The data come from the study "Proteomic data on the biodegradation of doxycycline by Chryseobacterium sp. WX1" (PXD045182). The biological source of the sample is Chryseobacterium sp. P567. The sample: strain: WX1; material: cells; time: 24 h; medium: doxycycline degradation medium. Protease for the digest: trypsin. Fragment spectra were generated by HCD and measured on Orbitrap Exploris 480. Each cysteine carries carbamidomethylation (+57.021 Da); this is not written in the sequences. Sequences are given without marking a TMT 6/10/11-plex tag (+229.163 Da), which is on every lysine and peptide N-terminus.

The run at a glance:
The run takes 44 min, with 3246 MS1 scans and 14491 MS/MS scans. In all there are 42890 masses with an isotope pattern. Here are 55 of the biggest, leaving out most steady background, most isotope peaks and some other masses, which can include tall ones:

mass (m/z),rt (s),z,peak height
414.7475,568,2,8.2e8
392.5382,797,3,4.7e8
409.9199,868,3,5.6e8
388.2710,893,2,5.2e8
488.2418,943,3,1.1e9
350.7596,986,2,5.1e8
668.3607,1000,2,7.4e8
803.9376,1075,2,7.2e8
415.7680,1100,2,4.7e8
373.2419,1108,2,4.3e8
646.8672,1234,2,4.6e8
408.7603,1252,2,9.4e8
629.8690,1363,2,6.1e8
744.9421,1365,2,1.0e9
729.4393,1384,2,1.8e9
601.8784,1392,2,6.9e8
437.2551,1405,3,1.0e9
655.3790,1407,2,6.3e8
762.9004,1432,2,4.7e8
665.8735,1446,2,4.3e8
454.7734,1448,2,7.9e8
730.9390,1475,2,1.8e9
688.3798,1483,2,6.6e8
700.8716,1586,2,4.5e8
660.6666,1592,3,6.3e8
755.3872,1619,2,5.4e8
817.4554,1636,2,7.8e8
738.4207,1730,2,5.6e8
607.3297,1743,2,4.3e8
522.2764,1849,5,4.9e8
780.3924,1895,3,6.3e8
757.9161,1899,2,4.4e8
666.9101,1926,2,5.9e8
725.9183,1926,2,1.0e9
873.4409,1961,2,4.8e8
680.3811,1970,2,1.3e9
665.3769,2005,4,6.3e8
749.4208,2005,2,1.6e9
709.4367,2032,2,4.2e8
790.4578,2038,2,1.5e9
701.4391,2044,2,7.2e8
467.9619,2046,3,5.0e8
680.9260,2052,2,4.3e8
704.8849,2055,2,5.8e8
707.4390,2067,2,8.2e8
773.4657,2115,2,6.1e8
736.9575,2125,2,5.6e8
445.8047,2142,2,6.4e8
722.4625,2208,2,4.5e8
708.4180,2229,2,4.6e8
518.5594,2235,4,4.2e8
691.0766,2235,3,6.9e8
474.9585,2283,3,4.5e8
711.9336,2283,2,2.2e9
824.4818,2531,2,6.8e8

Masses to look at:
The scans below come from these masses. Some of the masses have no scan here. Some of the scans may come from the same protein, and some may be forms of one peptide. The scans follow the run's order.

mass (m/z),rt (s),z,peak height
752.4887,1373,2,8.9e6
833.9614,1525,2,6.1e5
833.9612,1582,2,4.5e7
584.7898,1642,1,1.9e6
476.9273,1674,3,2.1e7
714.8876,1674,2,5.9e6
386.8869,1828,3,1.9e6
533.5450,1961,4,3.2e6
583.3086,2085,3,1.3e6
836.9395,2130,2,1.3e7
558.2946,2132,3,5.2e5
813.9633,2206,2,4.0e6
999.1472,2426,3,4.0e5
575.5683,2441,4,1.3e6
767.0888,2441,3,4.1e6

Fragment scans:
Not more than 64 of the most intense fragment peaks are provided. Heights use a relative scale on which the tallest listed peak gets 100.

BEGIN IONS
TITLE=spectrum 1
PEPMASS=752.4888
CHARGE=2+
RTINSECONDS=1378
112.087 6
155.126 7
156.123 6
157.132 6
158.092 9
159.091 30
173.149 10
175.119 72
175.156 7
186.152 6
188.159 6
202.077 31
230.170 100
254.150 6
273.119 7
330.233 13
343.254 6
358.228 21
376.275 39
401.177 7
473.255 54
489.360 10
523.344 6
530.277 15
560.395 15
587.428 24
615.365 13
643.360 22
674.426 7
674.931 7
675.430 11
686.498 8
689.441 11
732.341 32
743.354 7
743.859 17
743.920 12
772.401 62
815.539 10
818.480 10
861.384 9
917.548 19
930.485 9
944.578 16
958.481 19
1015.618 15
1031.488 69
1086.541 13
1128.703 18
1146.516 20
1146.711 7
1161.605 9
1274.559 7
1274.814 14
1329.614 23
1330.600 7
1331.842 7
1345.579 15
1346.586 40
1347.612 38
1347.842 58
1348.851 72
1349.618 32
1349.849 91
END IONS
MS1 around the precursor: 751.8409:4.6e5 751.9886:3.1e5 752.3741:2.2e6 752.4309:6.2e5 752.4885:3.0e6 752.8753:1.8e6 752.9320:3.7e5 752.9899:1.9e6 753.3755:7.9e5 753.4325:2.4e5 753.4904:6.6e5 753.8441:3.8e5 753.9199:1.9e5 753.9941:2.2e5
What each peak is: 376.275 = y1, 489.360 = y2, 560.395 = y3, 689.441 = y4, 818.480 = y5, 917.548 = y6, 587.428 = b1, 686.498 = b2, 815.539 = b3, 944.578 = b4, 1015.618 = b5, 1128.703 = b6, 230.170 = intact tag
Candidate sequences:
  KVEEALK | 0.90
Source protein: BON domain-containing protein (EU348_21830, A0A411DTI2, Chryseobacterium indologenes)

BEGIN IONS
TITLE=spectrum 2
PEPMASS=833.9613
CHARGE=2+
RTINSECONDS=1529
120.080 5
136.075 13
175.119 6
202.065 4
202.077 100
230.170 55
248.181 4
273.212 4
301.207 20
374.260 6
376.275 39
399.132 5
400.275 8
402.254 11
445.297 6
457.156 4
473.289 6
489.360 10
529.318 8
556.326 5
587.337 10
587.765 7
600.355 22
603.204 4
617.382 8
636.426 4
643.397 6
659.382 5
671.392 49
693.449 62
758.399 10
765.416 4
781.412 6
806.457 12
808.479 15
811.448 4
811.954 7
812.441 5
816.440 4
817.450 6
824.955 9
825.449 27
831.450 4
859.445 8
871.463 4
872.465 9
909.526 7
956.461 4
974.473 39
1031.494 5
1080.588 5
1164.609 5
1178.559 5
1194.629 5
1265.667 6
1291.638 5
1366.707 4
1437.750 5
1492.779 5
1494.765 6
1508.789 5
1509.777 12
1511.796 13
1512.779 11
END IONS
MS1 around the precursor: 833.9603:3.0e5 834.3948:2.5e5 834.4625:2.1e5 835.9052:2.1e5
What each peak is: 376.275 = y1, 489.360 = y2, 636.426 = y3, 693.449 = y4, 808.479 = y5, 909.526 = y6, 1080.588 = y8, 1194.629 = y9, 1265.667 = y10, 1366.707 = y11, 301.207 = b1, 402.254 = b2, 473.289 = b3, 587.337 = b4, 758.399 = b6, 859.445 = b7, 974.473 = b8, 1031.494 = b9, 1178.559 = b10, 1291.638 = b11, 956.461 = b8-H2O, 273.212 = a1, 374.260 = a2, 445.297 = a3, 831.450 = a7, 824.955 = precursor-H2O^2, 825.449 = precursor-NH3^2, 120.080 = imm F, 230.170 = intact tag
Candidate sequences:
  ATANGNTDGFIK | 0.99
Source protein: Dihydrolipoyl dehydrogenase (lpdA, A0A411DMB2, Chryseobacterium indologenes)

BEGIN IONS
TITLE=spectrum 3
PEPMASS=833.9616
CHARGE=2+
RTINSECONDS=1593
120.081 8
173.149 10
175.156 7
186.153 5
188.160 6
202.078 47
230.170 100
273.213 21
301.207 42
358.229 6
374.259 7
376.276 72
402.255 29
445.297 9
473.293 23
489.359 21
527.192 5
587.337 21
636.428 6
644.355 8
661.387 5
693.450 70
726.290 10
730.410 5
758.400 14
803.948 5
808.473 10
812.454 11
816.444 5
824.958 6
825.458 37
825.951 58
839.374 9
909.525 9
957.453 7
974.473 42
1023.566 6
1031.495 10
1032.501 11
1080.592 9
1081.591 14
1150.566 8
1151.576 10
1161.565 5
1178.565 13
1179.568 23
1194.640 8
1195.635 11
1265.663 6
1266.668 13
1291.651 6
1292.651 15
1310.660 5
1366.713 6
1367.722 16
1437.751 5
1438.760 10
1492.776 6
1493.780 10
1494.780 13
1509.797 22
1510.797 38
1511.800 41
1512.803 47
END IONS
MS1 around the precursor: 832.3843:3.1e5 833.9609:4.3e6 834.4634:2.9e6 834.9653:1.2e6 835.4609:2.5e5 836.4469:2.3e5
Same precursor as scan 2. The peaks in common include scan 2's y3, y4, y5, y6, y8, y9, y10 and y11.
What each peak is: 376.276 = y1, 489.359 = y2, 636.428 = y3, 693.450 = y4, 808.473 = y5, 909.525 = y6, 1023.566 = y7, 1080.592 = y8, 1194.640 = y9, 1265.663 = y10, 1366.713 = y11, 301.207 = b1, 402.255 = b2, 473.293 = b3, 587.337 = b4, 644.355 = b5, 758.400 = b6, 974.473 = b8, 1031.495 = b9, 1178.565 = b10, 1291.651 = b11, 957.453 = b8-NH3, 273.213 = a1, 374.259 = a2, 445.297 = a3, 730.410 = a6, 1150.566 = a10, 824.958 = precursor-H2O^2, 825.458 = precursor-NH3^2, 120.081 = imm F, 230.170 = intact tag, 1032.501 = b9 M+1, 1151.576 = a10 M+1, 1195.635 = y9 M+1
Candidate sequences:
  ATANGNTDGFIK | 0.99
Source protein: Dihydrolipoyl dehydrogenase (lpdA, A0A411DMB2, Chryseobacterium indologenes)

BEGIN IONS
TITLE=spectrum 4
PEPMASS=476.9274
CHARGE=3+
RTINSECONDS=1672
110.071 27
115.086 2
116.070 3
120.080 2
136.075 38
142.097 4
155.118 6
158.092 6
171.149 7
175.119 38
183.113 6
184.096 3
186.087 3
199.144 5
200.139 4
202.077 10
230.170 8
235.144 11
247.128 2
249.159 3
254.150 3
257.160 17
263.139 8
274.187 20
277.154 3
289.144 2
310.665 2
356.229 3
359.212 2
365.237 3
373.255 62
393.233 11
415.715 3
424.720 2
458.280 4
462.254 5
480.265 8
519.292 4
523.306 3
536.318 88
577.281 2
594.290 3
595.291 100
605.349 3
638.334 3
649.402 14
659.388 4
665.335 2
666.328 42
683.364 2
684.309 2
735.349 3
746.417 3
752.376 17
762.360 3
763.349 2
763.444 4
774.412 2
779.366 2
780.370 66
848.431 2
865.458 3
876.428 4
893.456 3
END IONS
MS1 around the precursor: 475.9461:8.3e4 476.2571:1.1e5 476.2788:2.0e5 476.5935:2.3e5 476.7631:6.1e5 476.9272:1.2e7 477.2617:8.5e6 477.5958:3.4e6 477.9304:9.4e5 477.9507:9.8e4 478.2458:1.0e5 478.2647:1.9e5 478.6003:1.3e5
What each peak is: 175.119 = y1, 274.187 = y2, 373.255 = y3, 536.318 = y4, 649.402 = y5, 763.444 = y6, 393.233 = b1, 480.265 = b2, 595.291 = b3, 666.328 = b4, 780.370 = b5, 893.456 = b6, 158.092 = y1-NH3, 257.160 = y2-NH3, 356.229 = y3-NH3, 519.292 = y4-NH3, 746.417 = y6-NH3, 462.254 = b2-H2O, 577.281 = b3-H2O, 762.360 = b5-H2O, 763.349 = b5-NH3, 876.428 = b6-NH3, 365.237 = a1, 638.334 = a4, 752.376 = a5, 865.458 = a6, 171.149 = int. VV-CO, 186.087 = int. AN, 199.144 = int. VV, 235.144 = int. YV-CO, 249.159 = int. IY-CO, 263.139 = int. YV, 277.154 = int. IY, 136.075 = imm Y, 230.170 = intact tag
Candidate sequences:
  YSDANIYVVR | 0.99
Source protein: non-specific protein-tyrosine kinase (EU348_12755, A0A411DNQ4, Chryseobacterium indologenes)

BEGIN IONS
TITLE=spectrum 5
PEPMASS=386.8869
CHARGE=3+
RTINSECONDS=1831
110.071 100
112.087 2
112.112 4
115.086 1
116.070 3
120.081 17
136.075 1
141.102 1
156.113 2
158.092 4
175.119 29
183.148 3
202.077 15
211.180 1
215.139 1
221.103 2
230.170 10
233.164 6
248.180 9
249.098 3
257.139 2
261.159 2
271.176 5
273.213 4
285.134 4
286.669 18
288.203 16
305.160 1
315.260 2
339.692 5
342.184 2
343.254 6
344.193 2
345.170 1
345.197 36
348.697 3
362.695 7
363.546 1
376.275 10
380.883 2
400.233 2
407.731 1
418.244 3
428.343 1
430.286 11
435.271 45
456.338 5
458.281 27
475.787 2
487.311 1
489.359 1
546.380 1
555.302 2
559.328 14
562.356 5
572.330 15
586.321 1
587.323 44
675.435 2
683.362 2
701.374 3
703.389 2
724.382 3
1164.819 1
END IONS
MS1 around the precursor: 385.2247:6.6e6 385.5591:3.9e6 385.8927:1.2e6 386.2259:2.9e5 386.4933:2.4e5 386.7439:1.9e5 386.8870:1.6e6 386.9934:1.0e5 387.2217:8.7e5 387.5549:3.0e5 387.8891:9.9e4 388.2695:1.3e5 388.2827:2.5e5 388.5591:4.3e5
What each peak is: 175.119 = y1, 288.203 = y2, 435.271 = y3, 572.330 = y4, 286.669 = y4^2, 701.374 = y5, 407.731 = y6^2, 345.197 = b1, 458.281 = b2, 587.323 = b3, 724.382 = b4, 362.695 = b4^2, 158.092 = y1-NH3, 271.176 = y2-NH3, 418.244 = y3-NH3, 555.302 = y4-NH3, 683.362 = y5-H2O, 342.184 = y5-H2O^2, 430.286 = a2, 559.328 = a3, 380.883 = precursor-H2O^3, 233.164 = int. FL-CO, 257.139 = int. HF-CO, 261.159 = int. FL, 285.134 = int. HF, 110.071 = imm H, 112.087 = imm R-NH3, 120.081 = imm F, 230.170 = intact tag
Candidate sequences:
  DLEHFLR | 0.65
  DIEHFLR | 0.30
The sequence fits with Ile and with Leu.
Source protein: non-specific protein-tyrosine kinase (EU348_12755, A0A411DNQ4, Chryseobacterium indologenes)

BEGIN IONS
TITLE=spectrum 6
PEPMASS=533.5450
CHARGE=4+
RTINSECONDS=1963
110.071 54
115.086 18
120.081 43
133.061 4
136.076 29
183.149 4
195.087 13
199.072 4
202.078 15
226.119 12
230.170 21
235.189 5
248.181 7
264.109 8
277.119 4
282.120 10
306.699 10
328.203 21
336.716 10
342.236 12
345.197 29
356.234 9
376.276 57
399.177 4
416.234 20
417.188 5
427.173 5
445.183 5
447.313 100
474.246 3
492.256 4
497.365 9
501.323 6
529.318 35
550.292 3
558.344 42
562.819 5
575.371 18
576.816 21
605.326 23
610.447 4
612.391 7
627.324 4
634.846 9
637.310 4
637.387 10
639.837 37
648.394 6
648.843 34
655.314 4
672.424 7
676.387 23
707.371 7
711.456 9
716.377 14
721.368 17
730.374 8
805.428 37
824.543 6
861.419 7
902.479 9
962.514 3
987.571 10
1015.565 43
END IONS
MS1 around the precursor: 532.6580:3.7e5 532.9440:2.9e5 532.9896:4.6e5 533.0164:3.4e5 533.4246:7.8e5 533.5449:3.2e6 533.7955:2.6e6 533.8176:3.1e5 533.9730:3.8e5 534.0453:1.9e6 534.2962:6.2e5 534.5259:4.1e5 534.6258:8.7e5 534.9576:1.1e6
What each peak is: 376.276 = y1, 447.313 = y2, 575.371 = y3, 672.424 = y4, 336.716 = y4^2, 345.197 = b1, 416.234 = b2, 529.318 = b3, 676.387 = b4, 805.428 = b5, 902.479 = b6, 1015.565 = b7, 576.816 = b8^2, 605.326 = b9^2, 648.843 = b10^2, 730.374 = b11^2, 558.344 = y3-NH3, 328.203 = y4-NH3^2, 962.514 = y7-NH3, 550.292 = y8-NH3^2, 639.837 = b10-H2O^2, 721.368 = b11-H2O^2, 501.323 = a3, 648.394 = a4, 987.571 = a7, 195.087 = int. HG, 226.119 = int. PQ, 264.109 = int. HGS-H2O, 277.119 = int. FE, 282.120 = int. HGS, 445.183 = int. HGSY, 492.256 = int. PIHGS, 110.071 = imm H, 120.081 = imm F, 136.076 = imm Y, 230.170 = intact tag
Candidate sequences:
  N[+0.9840]ALFEPIHGSYPQAK | 0.99
Source protein: 3-isopropylmalate dehydrogenase (leuB, A0A411DMT0, Chryseobacterium indologenes)

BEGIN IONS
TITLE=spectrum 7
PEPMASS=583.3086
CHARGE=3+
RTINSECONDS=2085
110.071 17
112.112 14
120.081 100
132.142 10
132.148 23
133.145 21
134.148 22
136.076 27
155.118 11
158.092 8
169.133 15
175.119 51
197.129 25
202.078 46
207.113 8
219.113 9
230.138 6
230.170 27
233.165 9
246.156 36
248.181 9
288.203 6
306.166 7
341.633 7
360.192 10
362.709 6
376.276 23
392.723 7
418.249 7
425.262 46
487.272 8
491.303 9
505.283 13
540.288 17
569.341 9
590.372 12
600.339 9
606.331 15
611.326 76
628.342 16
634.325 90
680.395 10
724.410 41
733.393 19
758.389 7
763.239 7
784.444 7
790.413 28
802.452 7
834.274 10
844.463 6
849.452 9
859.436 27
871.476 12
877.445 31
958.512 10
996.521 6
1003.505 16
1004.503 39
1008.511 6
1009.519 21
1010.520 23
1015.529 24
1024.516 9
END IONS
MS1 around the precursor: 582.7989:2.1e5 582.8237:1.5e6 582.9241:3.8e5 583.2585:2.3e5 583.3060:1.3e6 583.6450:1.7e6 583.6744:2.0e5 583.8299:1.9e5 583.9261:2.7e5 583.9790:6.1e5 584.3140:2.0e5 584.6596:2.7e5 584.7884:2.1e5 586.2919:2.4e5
What each peak is: 175.119 = y1, 288.203 = y2, 425.262 = y3, 540.288 = y4, 611.326 = y5, 306.166 = y5^2, 724.410 = y6, 362.709 = y6^2, 871.476 = y7, 958.512 = y8, 1015.529 = y9, 418.249 = b2, 505.283 = b3, 634.325 = b4, 733.393 = b5, 790.413 = b6, 877.445 = b7, 1024.516 = b8, 158.092 = y1-NH3, 487.272 = b3-H2O, 859.436 = b7-H2O, 606.331 = a4, 849.452 = a7, 996.521 = a8, 110.071 = imm H, 120.081 = imm F, 230.170 = intact tag
Candidate sequences:
  STSEVGSFIADHIR | 0.99
Source protein: 3-isopropylmalate dehydrogenase (leuB, A0A411DMT0, Chryseobacterium indologenes)

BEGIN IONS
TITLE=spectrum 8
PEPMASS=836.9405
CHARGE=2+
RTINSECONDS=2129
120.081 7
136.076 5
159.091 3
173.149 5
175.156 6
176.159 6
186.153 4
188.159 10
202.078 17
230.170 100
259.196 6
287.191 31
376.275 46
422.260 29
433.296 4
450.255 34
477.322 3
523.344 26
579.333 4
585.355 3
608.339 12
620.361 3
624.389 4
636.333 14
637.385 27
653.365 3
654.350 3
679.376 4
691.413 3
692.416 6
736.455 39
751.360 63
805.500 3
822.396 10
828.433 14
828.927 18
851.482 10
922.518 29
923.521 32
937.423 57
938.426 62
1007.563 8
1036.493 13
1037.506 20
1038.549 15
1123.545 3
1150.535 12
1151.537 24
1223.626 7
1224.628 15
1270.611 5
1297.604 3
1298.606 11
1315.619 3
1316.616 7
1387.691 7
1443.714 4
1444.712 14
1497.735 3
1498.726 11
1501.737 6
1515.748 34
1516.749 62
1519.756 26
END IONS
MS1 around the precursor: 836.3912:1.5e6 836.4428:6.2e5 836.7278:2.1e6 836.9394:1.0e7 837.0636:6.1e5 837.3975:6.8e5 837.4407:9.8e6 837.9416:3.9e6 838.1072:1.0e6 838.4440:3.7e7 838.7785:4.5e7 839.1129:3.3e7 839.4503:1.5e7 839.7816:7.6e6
What each peak is: 376.275 = y1, 523.344 = y2, 637.385 = y3, 736.455 = y4, 851.482 = y5, 922.518 = y6, 1223.626 = y8, 287.191 = b1, 450.255 = b2, 636.333 = b3, 751.360 = b4, 822.396 = b5, 937.423 = b6, 1036.493 = b7, 1150.535 = b8, 1297.604 = b9, 620.361 = y3-NH3, 259.196 = a1, 422.260 = a2, 608.339 = a3, 828.433 = precursor-NH3^2, 120.081 = imm F, 136.076 = imm Y, 159.091 = imm W, 230.170 = intact tag, 828.927 = precursor-NH3^2 M+1, 923.521 = y6 M+1, 938.426 = b6 M+1
Candidate sequences:
  GYWDADVNFK | 0.99
Source protein: Outer membrane protein assembly factor (EU348_22005, A0A411DTM6, Chryseobacterium indologenes)

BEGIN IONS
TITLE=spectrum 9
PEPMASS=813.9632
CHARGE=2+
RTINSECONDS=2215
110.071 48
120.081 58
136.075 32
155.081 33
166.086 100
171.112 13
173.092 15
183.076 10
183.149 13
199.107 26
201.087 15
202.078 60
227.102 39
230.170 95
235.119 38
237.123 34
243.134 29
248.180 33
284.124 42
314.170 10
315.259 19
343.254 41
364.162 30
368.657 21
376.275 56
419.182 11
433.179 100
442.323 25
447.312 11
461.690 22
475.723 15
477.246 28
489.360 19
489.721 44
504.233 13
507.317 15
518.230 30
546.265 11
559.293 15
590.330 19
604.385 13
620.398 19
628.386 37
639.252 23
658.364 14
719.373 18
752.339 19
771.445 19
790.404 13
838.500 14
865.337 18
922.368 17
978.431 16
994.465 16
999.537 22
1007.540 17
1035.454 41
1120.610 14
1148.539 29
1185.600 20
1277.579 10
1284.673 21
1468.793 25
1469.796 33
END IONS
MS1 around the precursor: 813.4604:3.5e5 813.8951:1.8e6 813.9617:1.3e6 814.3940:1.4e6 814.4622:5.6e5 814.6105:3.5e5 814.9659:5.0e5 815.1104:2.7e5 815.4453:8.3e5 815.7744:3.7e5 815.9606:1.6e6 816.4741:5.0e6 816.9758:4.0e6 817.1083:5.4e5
What each peak is: 376.275 = y1, 507.317 = y2, 620.398 = y3, 999.537 = y6, 1185.600 = y8, 1284.673 = y9, 343.254 = b1, 442.323 = b2, 628.386 = b4, 1120.610 = b8, 315.259 = a1, 136.075 = imm Y, 230.170 = intact tag
Candidate sequences:
  LVADSYELMK | 0.99
Source protein: non-specific protein-tyrosine kinase (EU348_12755, A0A411DNQ4, Chryseobacterium indologenes)

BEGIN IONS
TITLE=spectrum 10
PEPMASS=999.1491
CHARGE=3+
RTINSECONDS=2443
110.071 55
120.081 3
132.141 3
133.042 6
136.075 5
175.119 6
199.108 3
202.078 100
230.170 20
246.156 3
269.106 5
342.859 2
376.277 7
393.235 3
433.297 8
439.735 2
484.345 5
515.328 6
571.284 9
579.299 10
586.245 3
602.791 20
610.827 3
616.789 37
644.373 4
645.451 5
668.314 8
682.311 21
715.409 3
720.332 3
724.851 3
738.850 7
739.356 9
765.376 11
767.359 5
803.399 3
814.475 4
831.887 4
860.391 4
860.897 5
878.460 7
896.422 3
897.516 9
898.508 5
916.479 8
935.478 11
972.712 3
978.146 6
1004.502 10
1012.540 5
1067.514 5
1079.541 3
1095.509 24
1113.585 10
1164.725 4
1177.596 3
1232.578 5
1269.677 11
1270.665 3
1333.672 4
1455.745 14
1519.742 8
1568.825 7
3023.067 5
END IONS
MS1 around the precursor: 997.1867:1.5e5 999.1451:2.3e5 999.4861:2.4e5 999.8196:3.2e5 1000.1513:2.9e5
What each peak is: 175.119 = y1, 246.156 = y2, 515.328 = y5, 644.373 = y6, 715.409 = y7, 814.475 = y8, 1177.596 = y11, 1333.672 = y13, 1519.742 = y15, 393.235 = b1, 579.299 = b3, 765.376 = b4, 878.460 = b5, 935.478 = b6, 1095.509 = b7, 1232.578 = b8, 616.789 = b8^2, 682.311 = b9^2, 738.850 = b10^2, 767.359 = b11^2, 831.887 = b12^2, 860.391 = b13^2, 897.516 = y9-CH4SO, 1012.540 = y10-CH4SO, 1113.585 = y11-CH4SO, 1269.677 = y13-CH4SO, 1455.745 = y15-CH4SO, 1568.825 = y16-CH4SO, 1067.514 = a7, 269.106 = int. HM, 110.071 = imm H, 133.042 = imm C(cam), 136.075 = imm Y, 230.170 = intact tag, 739.356 = b10^2 M+1, 860.897 = b13^2 M+1
Candidate sequences:
  YGEWLGCHMIGEGVTDM[+15.9949]VAEAVVAR | 0.99
Source protein: Dihydrolipoyl dehydrogenase (lpdA, A0A411DMB2, Chryseobacterium indologenes)

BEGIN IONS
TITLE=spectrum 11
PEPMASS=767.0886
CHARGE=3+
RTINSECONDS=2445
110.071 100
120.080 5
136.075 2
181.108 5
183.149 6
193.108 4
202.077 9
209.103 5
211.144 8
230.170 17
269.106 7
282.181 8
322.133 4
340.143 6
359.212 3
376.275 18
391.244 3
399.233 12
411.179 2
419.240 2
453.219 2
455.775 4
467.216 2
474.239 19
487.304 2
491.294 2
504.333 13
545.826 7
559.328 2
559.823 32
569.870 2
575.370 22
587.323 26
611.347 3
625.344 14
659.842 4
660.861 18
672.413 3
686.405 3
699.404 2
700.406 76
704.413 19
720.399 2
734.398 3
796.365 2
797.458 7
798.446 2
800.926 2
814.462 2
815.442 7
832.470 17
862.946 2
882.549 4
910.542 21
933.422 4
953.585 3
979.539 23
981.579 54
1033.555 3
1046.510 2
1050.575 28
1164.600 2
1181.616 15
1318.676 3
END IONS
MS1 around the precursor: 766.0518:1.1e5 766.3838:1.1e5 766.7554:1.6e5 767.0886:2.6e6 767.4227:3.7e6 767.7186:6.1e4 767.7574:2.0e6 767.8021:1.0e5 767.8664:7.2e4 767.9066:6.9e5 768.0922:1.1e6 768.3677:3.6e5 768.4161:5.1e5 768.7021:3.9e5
What each peak is: 376.275 = y1, 504.333 = y2, 575.370 = y3, 704.413 = y4, 832.470 = y5, 979.539 = y6, 1050.575 = y7, 1181.616 = y8, 1318.676 = y9, 659.842 = y9^2, 359.212 = b1, 474.239 = b2, 587.323 = b3, 700.406 = b4, 797.458 = b5, 910.542 = b6, 981.579 = b7, 559.823 = b8^2, 625.344 = b9^2, 660.861 = b10^2, 734.398 = b11^2, 862.946 = b13^2, 487.304 = y2-NH3, 686.405 = y4-H2O, 814.462 = y5-H2O, 815.442 = y5-NH3, 1033.555 = y7-NH3, 1164.600 = y8-NH3, 559.328 = a3, 672.413 = a4, 882.549 = a6, 953.585 = a7, 181.108 = int. AH-CO, 183.149 = int. IP-CO, 209.103 = int. AH, 211.144 = int. IP, 269.106 = int. HM, 282.181 = int. PIA, 340.143 = int. AHM, 411.179 = int. AHMA, 419.240 = int. PIAH, 110.071 = imm H, 120.080 = imm F, 230.170 = intact tag
Candidate sequences:
  EDIIPIAHMAFQEAQK | 0.99
Source protein: 3-isopropylmalate dehydrogenase (leuB, A0A411DMT0, Chryseobacterium indologenes)

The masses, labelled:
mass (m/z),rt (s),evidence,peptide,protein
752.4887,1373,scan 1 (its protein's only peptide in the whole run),KVEEALK,BON domain-containing protein (A0A411DTI2) (rests on one peptide)
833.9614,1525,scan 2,ATANGNTDGFIK,lpdA
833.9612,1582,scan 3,ATANGNTDGFIK,lpdA
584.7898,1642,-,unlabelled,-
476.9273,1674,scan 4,YSDANIYVVR,non-specific protein-tyrosine kinase (A0A411DNQ4)
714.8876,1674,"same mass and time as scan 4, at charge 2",YSDANIYVVR,non-specific protein-tyrosine kinase (A0A411DNQ4)
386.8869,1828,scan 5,DLEHFLR (I or L uncertain),non-specific protein-tyrosine kinase (A0A411DNQ4)
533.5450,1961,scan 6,N[+0.9840]ALFEPIHGSYPQAK,leuB
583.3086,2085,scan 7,STSEVGSFIADHIR,leuB
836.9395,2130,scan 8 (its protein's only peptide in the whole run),GYWDADVNFK,Outer membrane protein assembly factor (A0A411DTM6) (rests on one peptide)
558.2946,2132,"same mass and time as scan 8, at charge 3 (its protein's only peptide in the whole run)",GYWDADVNFK,Outer membrane protein assembly factor (A0A411DTM6) (rests on one peptide)
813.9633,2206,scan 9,LVADSYELMK,non-specific protein-tyrosine kinase (A0A411DNQ4)
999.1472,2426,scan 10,YGEWLGCHMIGEGVTDM[+15.9949]VAEAVVAR,lpdA
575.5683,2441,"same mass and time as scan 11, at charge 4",EDIIPIAHMAFQEAQK,leuB
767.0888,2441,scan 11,EDIIPIAHMAFQEAQK,leuB

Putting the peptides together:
- Scans 2, 3 and 10: 2 peptides of Dihydrolipoyl dehydrogenase (lpdA, A0A411DMB2, Chryseobacterium indologenes). These scans cover residues 383-394 and 401-425 of its 462 residues.
- Scans 4, 5 and 9: 3 peptides of non-specific protein-tyrosine kinase (EU348_12755, A0A411DNQ4, Chryseobacterium indologenes). These scans cover residues 26-32 and 736-755 of its 834 residues.
- Scans 6, 7 and 11: 3 peptides of 3-isopropylmalate dehydrogenase (leuB, A0A411DMT0, Chryseobacterium indologenes). These scans cover residues 167-182, 273-287 and 341-354 of its 374 residues.